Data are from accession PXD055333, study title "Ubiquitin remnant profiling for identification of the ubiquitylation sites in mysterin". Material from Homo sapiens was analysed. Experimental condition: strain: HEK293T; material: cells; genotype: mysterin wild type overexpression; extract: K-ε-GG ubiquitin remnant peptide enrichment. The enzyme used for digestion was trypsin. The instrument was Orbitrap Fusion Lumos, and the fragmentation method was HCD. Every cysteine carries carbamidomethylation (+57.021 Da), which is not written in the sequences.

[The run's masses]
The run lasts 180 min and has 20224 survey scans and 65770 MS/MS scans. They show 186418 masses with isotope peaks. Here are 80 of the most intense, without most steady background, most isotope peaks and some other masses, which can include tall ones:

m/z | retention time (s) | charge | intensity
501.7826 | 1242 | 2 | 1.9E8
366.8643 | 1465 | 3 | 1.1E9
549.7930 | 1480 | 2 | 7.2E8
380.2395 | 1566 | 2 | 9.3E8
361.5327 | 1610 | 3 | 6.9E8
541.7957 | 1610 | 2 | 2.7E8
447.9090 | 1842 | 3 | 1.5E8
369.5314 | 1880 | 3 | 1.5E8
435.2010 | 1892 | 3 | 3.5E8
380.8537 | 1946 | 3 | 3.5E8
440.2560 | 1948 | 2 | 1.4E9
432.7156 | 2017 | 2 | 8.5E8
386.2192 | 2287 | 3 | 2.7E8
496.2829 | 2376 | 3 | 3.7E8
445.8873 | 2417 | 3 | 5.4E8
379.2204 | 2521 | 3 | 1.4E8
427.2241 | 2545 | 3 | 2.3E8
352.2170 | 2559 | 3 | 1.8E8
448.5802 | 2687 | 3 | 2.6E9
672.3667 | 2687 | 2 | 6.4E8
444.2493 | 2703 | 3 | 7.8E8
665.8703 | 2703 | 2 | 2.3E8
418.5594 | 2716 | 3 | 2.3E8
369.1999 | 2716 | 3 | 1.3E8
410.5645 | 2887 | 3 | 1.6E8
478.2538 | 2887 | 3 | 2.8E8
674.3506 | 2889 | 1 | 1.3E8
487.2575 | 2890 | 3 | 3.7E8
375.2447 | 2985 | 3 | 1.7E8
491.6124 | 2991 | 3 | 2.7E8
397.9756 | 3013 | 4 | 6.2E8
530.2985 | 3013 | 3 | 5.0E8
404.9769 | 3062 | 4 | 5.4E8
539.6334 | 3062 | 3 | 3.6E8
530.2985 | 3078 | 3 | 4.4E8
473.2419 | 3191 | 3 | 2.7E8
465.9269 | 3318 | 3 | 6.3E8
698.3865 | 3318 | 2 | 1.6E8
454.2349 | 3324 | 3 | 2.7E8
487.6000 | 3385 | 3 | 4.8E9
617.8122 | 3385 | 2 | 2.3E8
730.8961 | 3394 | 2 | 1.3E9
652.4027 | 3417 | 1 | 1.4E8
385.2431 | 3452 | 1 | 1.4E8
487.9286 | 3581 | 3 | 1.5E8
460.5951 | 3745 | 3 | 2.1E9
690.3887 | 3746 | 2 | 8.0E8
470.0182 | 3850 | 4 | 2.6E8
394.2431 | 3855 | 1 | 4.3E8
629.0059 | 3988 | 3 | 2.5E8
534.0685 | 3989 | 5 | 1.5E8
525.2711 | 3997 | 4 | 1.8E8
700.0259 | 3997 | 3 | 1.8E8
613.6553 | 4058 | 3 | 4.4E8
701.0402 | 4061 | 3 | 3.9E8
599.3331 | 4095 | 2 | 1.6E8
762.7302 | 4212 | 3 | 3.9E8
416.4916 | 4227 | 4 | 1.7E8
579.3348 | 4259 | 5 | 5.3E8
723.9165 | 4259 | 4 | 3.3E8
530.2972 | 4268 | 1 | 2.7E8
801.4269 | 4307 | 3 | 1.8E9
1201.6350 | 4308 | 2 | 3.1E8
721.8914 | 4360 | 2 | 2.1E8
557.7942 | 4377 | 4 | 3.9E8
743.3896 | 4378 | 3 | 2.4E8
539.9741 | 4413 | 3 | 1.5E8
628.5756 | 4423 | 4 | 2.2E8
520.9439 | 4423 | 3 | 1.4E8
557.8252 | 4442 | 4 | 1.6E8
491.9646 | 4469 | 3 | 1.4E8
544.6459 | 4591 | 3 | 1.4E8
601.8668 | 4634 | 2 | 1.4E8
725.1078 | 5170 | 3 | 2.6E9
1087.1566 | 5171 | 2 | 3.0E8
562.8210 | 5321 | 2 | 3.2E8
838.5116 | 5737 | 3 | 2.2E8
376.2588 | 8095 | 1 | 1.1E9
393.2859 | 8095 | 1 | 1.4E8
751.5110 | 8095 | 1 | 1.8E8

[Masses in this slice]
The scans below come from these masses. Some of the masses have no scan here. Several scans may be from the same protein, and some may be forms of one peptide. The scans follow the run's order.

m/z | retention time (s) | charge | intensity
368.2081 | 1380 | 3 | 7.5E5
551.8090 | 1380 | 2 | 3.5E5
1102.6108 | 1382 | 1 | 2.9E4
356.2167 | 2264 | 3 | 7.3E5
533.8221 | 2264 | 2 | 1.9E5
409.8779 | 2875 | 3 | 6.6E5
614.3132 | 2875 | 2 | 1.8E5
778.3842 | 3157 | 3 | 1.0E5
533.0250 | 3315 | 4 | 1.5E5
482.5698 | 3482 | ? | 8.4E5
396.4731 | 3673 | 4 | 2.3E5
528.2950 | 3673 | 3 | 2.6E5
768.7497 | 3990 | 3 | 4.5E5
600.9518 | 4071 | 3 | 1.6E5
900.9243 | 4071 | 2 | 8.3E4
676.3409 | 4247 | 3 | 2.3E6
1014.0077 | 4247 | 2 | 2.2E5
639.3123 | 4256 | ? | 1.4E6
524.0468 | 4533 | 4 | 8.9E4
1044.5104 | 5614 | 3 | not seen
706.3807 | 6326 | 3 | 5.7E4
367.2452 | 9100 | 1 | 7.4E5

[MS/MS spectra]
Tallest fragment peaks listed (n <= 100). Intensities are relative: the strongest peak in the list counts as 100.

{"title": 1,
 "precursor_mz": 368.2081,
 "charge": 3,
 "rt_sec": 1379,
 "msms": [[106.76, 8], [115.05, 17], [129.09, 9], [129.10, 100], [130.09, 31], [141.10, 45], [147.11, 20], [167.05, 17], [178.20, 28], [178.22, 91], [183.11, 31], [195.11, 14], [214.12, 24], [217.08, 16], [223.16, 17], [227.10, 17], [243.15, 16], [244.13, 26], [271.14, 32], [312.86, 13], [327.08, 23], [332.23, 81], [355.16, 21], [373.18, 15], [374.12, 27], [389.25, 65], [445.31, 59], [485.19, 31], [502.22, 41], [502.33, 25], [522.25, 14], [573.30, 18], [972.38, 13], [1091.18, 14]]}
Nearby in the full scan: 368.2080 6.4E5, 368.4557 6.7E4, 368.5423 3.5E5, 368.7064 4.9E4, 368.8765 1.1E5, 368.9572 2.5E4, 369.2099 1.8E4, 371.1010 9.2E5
Possible peptides:
  KDEEVLK(gg)K - confident, 99%
From: Spliceosome RNA helicase DDX39B (DDX39B, Q13838) (or a close relative)
What each peak is: 129.10 -> y1-H2O, 130.09 -> y1-NH3, 147.11 -> y1, 227.10 -> b2-NH3, 244.13 -> b2, 355.16 -> b3-H2O, 373.18 -> b3, 374.12 -> internal DEE, 389.25 -> y2, 485.19 -> b4-NH3, 502.22 -> b4, 502.33 -> y3

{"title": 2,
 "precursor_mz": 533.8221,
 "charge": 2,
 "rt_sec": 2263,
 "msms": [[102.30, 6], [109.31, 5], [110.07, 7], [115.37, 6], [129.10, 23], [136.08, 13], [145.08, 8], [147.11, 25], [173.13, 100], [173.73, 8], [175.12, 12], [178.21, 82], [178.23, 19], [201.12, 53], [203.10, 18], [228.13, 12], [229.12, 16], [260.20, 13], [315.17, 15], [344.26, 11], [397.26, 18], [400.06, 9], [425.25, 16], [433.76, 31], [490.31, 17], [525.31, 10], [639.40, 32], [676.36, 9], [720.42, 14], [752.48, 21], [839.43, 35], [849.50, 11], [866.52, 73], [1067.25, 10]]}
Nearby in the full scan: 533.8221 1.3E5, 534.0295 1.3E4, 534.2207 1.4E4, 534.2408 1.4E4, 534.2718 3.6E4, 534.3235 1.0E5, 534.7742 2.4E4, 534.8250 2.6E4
Possible peptides:
  SLNLK(gg)HIK - confident, 99%
From: Spliceosome RNA helicase DDX39B (DDX39B, Q13838)
What each peak is: 110.07 -> imm. H, 129.10 -> y1-H2O, 147.11 -> y1, 173.13 -> a2, 201.12 -> b2, 260.20 -> y2, 315.17 -> b3, 397.26 -> y3, 425.25 -> y6-NH3 2+, 433.76 -> y6 2+, 490.31 -> y7 2+, 525.31 -> parent-NH3 2+, 639.40 -> y4, 752.48 -> y5, 849.50 -> y6-NH3, 866.52 -> y6

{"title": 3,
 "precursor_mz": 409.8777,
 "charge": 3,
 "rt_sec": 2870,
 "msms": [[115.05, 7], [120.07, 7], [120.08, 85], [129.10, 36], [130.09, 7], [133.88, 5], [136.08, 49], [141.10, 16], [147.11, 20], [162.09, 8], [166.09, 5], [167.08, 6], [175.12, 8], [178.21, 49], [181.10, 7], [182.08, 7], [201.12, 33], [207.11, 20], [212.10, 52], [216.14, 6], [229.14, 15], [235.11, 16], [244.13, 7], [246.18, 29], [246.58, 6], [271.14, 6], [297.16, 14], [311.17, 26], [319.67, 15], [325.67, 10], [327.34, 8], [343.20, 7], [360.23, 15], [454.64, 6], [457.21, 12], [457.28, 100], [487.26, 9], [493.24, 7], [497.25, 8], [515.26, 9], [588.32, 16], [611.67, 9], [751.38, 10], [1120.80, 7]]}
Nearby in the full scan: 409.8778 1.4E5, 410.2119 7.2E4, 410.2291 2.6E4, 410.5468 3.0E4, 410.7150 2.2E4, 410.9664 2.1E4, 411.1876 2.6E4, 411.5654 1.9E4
Possible peptides:
  FSK(gg)YMPNVK - confident, 99%
From: Spliceosome RNA helicase DDX39B (DDX39B, Q13838)
What each peak is: 120.08 -> imm. F, 129.10 -> y1-H2O, 130.09 -> y1-NH3, 136.08 -> imm. Y, 147.11 -> y1, 207.11 -> a2, 212.10 -> internal PN, 229.14 -> y4 2+, 235.11 -> b2, 246.18 -> y2, 311.17 -> internal PNV, 343.20 -> y3-NH3, 360.23 -> y3, 457.28 -> y4, 493.24 -> internal SK(gg)Y, 588.32 -> y5, 751.38 -> y6

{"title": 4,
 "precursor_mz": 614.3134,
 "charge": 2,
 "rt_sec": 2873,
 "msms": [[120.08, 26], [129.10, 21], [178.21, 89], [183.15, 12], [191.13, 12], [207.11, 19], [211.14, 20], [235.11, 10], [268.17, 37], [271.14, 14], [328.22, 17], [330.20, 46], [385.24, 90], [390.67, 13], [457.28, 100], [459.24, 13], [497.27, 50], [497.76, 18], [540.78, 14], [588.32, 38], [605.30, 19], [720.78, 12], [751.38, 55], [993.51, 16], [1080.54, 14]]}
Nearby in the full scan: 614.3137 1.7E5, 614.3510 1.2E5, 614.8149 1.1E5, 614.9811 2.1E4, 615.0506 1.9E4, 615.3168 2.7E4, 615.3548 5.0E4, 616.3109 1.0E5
The same neutral mass as scan 3, in a different charge state and at about the same time. Shared peaks include scan 3's b2, y4, y5 and y6.
Possible peptides:
  FSK(gg)YMPNVK - confident, 99%
From: Spliceosome RNA helicase DDX39B (DDX39B, Q13838)
What each peak is: 120.08 -> imm. F, 129.10 -> y1-H2O, 207.11 -> a2, 235.11 -> b2, 457.28 -> y4, 459.24 -> b3-H2O, 497.27 -> y7 2+, 540.78 -> y8 2+, 588.32 -> y5, 605.30 -> parent-H2O 2+, 751.38 -> y6, 993.51 -> y7, 1080.54 -> y8

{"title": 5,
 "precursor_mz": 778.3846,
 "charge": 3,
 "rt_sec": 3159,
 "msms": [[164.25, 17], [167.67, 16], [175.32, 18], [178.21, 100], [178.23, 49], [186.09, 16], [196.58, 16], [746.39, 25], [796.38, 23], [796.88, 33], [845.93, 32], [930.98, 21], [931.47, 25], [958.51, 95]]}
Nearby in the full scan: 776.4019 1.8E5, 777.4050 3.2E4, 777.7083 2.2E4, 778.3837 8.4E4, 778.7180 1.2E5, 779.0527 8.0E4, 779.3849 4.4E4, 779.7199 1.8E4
Possible peptides:
  GQESAGIVTSDGSSVPTFK(gg)SHK - possible, 50%
  GQESAGIVTSDGSSVPTFKSHK(gg) - unlikely, 10%
Positional isomers that this scan does not fully resolve.
From: Amidophosphoribosyltransferase (PPAT, Q06203), if the peptide is right
What each peak is, assuming the first: 186.09 -> b2, 796.38 -> y14 2+, 796.88 -> y14 2+ isotope, 845.93 -> y15 2+, 930.98 -> y17 2+, 958.51 -> y7

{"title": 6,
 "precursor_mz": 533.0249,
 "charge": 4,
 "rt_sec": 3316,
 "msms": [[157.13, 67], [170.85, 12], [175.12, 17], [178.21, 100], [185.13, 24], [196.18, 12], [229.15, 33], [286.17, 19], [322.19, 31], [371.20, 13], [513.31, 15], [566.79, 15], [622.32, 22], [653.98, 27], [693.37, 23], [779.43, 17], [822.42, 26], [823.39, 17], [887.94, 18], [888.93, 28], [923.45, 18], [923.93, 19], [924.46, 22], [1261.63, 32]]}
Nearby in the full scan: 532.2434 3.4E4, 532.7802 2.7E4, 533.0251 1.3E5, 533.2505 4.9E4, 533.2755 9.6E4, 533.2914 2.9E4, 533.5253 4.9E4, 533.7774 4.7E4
Possible peptides:
  AIVAGDQNVEYK(gg)GTVWHK - likely, 80%
  AIVAGDQNVEYKGTVWHK(gg) - unlikely, 5%
Positional isomers that this scan does not fully resolve.
From: Isoform 1 of Four and a half LIM domains protein 1 (FHL1, Q13642-1) (or a close relative)
What each peak is, assuming the first: 157.13 -> a2, 185.13 -> b2, 566.79 -> y8 2+, 622.32 -> y9-H2O 2+, 887.94 -> y14 2+, 923.45 -> b16 2+, 1261.63 -> y9

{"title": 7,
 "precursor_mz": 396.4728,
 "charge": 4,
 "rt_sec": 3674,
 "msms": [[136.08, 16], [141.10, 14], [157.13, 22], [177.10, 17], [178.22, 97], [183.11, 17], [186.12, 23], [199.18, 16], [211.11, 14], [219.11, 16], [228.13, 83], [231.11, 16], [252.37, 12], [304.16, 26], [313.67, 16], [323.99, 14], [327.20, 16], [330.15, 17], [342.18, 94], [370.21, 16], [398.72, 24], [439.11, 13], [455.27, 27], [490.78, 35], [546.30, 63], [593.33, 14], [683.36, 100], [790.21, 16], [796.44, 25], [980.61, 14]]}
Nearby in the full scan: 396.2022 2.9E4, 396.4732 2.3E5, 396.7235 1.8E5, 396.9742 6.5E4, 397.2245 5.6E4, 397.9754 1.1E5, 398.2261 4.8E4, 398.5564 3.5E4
Possible peptides:
  LNVEFALIHK(gg)ER - confident, 99%
From: Ribose-phosphate pyrophosphokinase 2 (PRPS2, P11908)
What each peak is: 211.11 -> b2-NH3, 219.11 -> internal FA, 228.13 -> b2, 304.16 -> y2, 327.20 -> b3, 342.18 -> y4 2+, 398.72 -> y5 2+, 455.27 -> y6 2+, 490.78 -> y7 2+, 546.30 -> y3, 683.36 -> y4, 796.44 -> y5

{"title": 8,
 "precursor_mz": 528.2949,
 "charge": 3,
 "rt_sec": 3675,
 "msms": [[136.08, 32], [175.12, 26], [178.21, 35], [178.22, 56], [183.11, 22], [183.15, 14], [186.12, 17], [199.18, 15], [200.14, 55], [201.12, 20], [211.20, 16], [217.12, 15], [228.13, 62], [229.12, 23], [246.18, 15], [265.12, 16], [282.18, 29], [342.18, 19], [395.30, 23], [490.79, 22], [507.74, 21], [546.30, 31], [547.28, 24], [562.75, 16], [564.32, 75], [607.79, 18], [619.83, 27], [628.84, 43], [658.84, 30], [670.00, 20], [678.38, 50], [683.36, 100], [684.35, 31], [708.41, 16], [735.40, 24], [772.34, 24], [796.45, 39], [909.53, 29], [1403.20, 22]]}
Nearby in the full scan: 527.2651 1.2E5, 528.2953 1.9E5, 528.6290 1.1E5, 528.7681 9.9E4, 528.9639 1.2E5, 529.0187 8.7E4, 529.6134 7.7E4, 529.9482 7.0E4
Same neutral mass as scan 7, in a different charge state and at about the same time. Recurring here: scan 7's b2, y3, y4, y4 2+, y5 and y7 2+.
Possible peptides:
  LNVEFALIHK(gg)ER - confident, 99%
From: Ribose-phosphate pyrophosphokinase 2 (PRPS2, P11908)
What each peak is: 175.12 -> y1, 200.14 -> a2, 228.13 -> b2, 342.18 -> y4 2+, 490.79 -> y7 2+, 546.30 -> y3, 564.32 -> y8 2+, 619.83 -> y9-H2O 2+, 628.84 -> y9 2+, 678.38 -> y10 2+, 683.36 -> y4, 735.40 -> y11 2+, 796.45 -> y5, 909.53 -> y6

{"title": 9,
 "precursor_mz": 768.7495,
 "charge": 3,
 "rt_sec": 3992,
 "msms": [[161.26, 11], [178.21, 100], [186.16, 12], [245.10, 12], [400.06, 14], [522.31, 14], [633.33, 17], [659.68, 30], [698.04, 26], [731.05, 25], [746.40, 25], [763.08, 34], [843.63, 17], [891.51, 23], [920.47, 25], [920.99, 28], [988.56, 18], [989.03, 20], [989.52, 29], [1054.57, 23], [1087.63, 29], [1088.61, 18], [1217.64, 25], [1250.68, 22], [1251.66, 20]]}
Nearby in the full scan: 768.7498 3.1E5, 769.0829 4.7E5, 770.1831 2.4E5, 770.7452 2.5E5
Possible peptides:
  LTLHGLQQYYVK(gg)LKDNEK - probable, 95%
From: Spliceosome RNA helicase DDX39B (DDX39B, Q13838)
What each peak is: 522.31 -> b5, 633.33 -> y5, 746.40 -> y6, 763.08 -> parent-NH3 3+, 891.51 -> b8, 988.56 -> y7, 989.03 -> y15 2+, 1054.57 -> b9, 1087.63 -> y8, 1217.64 -> b10, 1250.68 -> y9

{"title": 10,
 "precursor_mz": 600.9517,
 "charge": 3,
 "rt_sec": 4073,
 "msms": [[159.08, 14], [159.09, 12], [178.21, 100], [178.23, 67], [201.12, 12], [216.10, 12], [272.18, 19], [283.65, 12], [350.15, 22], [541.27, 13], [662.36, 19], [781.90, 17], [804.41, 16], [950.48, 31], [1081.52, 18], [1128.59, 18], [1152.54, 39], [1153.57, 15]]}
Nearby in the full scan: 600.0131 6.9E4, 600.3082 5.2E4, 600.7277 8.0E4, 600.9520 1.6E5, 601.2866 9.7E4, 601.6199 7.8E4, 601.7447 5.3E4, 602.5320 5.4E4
Possible peptides:
  DAYWIAMNSSLK(gg)CK - likely, 75%
  DAYWIAMNSSLKCK(gg) - unlikely, 15%
Positional isomers that this scan does not fully resolve.
From: Translation initiation factor eIF2 assembly protein (CDC123, O75794)
What each peak is, assuming the first: 159.08 -> a2, 159.09 -> imm. W, 541.27 -> y8 2+, 662.36 -> y4, 950.48 -> y7, 1081.52 -> y8, 1152.54 -> y9

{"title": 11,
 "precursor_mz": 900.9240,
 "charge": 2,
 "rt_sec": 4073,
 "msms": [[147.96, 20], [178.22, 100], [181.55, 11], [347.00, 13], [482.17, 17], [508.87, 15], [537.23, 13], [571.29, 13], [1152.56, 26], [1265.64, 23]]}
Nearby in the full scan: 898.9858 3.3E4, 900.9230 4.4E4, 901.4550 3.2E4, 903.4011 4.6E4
Possible peptides:
  DAYWIAMNSSLK(gg)CK - possible, 55%
  DAYWIAMNSSLKCK(gg) - unlikely, 5%
Positional isomers that this scan does not fully resolve.
From: Translation initiation factor eIF2 assembly protein (CDC123, O75794), if the peptide is right
What each peak is, assuming the first: 1152.56 -> y9, 1265.64 -> y10

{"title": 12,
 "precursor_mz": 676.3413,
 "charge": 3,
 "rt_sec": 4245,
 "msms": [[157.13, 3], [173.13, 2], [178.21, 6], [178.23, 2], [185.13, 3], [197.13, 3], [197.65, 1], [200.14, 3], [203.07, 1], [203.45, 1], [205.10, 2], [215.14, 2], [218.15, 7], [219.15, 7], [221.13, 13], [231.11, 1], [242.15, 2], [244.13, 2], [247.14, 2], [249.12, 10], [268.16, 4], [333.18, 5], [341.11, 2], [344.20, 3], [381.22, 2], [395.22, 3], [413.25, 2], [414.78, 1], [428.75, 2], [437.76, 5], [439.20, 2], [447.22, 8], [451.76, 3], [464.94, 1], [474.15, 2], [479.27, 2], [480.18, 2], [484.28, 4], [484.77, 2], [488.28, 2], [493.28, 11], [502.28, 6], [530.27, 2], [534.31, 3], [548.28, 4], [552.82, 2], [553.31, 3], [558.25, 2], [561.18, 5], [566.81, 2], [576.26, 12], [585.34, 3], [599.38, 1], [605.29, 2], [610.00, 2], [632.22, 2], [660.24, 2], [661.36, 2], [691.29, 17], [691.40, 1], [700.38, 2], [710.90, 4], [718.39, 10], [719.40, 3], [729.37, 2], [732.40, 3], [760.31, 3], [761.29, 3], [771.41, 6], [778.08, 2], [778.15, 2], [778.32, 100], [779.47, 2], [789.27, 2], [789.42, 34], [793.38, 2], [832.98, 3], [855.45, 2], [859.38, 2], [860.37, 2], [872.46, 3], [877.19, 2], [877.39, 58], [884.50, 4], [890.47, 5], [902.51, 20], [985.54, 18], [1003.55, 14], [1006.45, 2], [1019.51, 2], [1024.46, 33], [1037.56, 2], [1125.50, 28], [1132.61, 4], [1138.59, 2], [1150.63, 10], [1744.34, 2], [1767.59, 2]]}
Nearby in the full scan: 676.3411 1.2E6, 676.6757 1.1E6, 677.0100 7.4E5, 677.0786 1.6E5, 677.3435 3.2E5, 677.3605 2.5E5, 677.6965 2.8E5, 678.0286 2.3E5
Possible peptides:
  FGTK(gg)GLAITFVSDENDAK - confident, 99%
From: Spliceosome RNA helicase DDX39B (DDX39B, Q13838) (or a close relative)
What each peak is: 157.13 -> internal LA-CO, 185.13 -> internal LA, 197.13 -> internal IT-H2O, 200.14 -> y2-H2O, 203.07 -> internal SD, 205.10 -> b2, 215.14 -> internal IT, 218.15 -> y2, 219.15 -> internal FV-CO, 221.13 -> internal TF-CO, 231.11 -> internal TF-H2O, 242.15 -> internal GLA, 247.14 -> internal FV, 249.12 -> internal TF, 333.18 -> y3, 395.22 -> b7 2+, 413.25 -> internal K(gg)GL, 439.20 -> y8 2+, 447.22 -> y4, 451.76 -> b8 2+, 474.15 -> internal DEND, 493.28 -> b9-H2O 2+, 502.28 -> b9 2+, 530.27 -> b4-H2O, 548.28 -> b4, 558.25 -> y5-H2O, 566.81 -> b10-H2O 2+, 576.26 -> y5, 691.29 -> y6, 700.38 -> b6-H2O, 718.39 -> b6, 760.31 -> y7-H2O, 761.29 -> y7-NH3, 771.41 -> b7-H2O, 778.32 -> y7, 789.42 -> b7, 859.38 -> y8-H2O, 860.37 -> y8-NH3, 877.39 -> y8, 884.50 -> b8-H2O, 902.51 -> b8, 985.54 -> b9-H2O, 1003.55 -> b9, 1006.45 -> y9-H2O, 1024.46 -> y9, 1125.50 -> y10, 1132.61 -> b10-H2O, 1150.63 -> b10

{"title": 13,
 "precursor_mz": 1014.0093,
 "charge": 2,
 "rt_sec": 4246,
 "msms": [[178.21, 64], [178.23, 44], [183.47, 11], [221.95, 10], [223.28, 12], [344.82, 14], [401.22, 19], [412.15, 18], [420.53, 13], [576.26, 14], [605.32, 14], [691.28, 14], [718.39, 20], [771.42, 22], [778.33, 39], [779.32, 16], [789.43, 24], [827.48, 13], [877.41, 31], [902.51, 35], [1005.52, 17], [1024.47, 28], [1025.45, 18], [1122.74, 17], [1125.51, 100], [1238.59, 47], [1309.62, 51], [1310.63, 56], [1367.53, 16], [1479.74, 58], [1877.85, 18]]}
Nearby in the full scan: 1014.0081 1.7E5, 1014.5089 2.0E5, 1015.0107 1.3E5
Same neutral mass as scan 12, at another charge and at about the same time. Recurring here: that scan's b6, b7, b8, y5, y6, y7, y9 and y10.
Possible peptides:
  FGTK(gg)GLAITFVSDENDAK - confident, 99%
From: Spliceosome RNA helicase DDX39B (DDX39B, Q13838) (or a close relative)
What each peak is: 401.22 -> internal GTK(gg), 576.26 -> y5, 605.32 -> b5, 691.28 -> y6, 718.39 -> b6, 771.42 -> b7-H2O, 778.33 -> y7, 789.43 -> b7, 902.51 -> b8, 1024.47 -> y9, 1125.51 -> y10, 1238.59 -> y11, 1309.62 -> y12, 1310.63 -> y12 isotope, 1479.74 -> y14

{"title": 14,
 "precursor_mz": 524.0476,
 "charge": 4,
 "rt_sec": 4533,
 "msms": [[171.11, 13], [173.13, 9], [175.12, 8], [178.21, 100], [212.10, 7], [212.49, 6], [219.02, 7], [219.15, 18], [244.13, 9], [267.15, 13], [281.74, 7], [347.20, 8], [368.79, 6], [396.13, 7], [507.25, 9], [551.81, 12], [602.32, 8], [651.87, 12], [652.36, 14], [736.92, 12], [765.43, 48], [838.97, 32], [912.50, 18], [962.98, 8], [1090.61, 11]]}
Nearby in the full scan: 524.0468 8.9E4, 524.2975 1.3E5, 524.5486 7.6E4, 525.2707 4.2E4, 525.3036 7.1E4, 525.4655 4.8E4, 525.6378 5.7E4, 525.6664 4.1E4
Possible peptides:
  VAVFFGGLSIKK(gg)DEEVLK - possible, 45%
  VAVFFGGLSIK(gg)KDEEVLK - possible, 40%
  VAVFFGGLSIKKDEEVLK(gg) - unlikely, 5%
Positional isomers that this scan does not fully resolve.
From: Spliceosome RNA helicase DDX39B (DDX39B, Q13838)
What each peak is, assuming the first: 171.11 -> b2, 551.81 -> y8 2+, 651.87 -> y10 2+, 736.92 -> y12 2+, 765.43 -> y13 2+, 838.97 -> y14 2+, 912.50 -> y15 2+

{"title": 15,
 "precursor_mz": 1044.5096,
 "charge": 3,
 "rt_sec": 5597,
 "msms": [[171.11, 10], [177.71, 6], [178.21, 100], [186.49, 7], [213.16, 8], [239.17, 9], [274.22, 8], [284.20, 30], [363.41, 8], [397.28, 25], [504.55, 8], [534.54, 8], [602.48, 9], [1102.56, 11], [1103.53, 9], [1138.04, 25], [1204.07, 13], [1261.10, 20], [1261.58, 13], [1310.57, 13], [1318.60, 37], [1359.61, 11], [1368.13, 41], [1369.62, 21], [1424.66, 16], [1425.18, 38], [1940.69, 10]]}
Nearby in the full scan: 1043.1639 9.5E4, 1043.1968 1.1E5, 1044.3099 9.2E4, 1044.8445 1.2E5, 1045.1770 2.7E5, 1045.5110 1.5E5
Possible peptides:
  VAILVDDMADTCGTICHAADKLLSAGATK(gg) - unlikely, 30%
  VAILVDDMADTCGTICHAADK(gg)LLSAGATK - unlikely, 25%
Positional isomers that this scan does not fully resolve.
From: Ribose-phosphate pyrophosphokinase 2 (PRPS2, P11908), if the peptide is right
What each peak is, assuming the first: 171.11 -> b2, 213.16 -> internal LV, 284.20 -> b3, 397.28 -> b4, 1138.04 -> y21 2+, 1261.10 -> y23 2+, 1318.60 -> y24 2+, 1359.61 -> y25-NH3 2+, 1368.13 -> y25 2+, 1424.66 -> y26 2+

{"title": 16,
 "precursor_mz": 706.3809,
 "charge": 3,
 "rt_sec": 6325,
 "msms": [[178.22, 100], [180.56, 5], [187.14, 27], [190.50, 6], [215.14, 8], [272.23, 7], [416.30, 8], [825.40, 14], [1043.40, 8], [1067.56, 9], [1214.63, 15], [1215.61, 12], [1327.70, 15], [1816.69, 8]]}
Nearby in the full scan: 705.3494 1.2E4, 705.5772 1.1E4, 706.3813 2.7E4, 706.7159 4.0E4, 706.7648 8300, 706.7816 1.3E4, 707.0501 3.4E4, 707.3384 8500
Possible peptides:
  TLSDIFLLFK(gg)SSDFITR - probable, 90%
From: Translation initiation factor eIF2 assembly protein (CDC123, O75794)
What each peak is: 187.14 -> a2, 215.14 -> b2, 825.40 -> y7, 1067.56 -> y8, 1214.63 -> y9, 1327.70 -> y10

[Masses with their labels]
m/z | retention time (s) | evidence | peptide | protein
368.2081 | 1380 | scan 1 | KDEEVLK(gg)K | DDX39B (or a close relative)
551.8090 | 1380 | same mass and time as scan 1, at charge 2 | KDEEVLK(gg)K | DDX39B (or a close relative)
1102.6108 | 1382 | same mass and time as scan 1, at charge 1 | KDEEVLK(gg)K | DDX39B (or a close relative)
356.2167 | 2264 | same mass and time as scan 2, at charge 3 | SLNLK(gg)HIK | DDX39B
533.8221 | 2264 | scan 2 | SLNLK(gg)HIK | DDX39B
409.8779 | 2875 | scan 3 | FSK(gg)YMPNVK | DDX39B
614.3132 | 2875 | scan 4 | FSK(gg)YMPNVK | DDX39B
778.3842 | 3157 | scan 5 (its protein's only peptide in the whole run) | GQESAGIVTSDGSSVPTFK(gg)SHK (uncertain) | PPAT, if the peptide is right (rests on one peptide)
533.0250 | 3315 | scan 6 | AIVAGDQNVEYK(gg)GTVWHK (site uncertain) | FHL1 (or a close relative)
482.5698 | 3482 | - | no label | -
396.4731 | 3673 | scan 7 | LNVEFALIHK(gg)ER | PRPS2
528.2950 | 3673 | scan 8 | LNVEFALIHK(gg)ER | PRPS2
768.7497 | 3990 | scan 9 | LTLHGLQQYYVK(gg)LKDNEK | DDX39B
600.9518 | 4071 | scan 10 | DAYWIAMNSSLK(gg)CK (site uncertain) | CDC123
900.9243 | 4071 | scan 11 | DAYWIAMNSSLK(gg)CK (uncertain) | CDC123, if the peptide is right
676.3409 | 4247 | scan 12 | FGTK(gg)GLAITFVSDENDAK | DDX39B (or a close relative)
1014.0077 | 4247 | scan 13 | FGTK(gg)GLAITFVSDENDAK | DDX39B (or a close relative)
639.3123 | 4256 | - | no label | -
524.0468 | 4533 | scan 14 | VAVFFGGLSIKK(gg)DEEVLK (site uncertain) | DDX39B
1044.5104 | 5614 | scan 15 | VAILVDDMADTCGTICHAADKLLSAGATK(gg) (only a guess) | PRPS2, if the peptide is right
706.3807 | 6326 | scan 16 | TLSDIFLLFK(gg)SSDFITR | CDC123
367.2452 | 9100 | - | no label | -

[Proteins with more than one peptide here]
- Scans 1, 2, 3, 4, 9, 12, 13 and 14: 6 peptides of Spliceosome RNA helicase DDX39B (DDX39B, Q13838). These scans cover residues 136-163, 184-191, 257-274 and 381-398 of its 428 residues. 2 of the peptides could also come from a close relative.
- Scans 10 and 16: 2 peptides of Translation initiation factor eIF2 assembly protein (CDC123, O75794). These scans cover residues 112-142 of its 336 residues. Scan 11 may belong here too.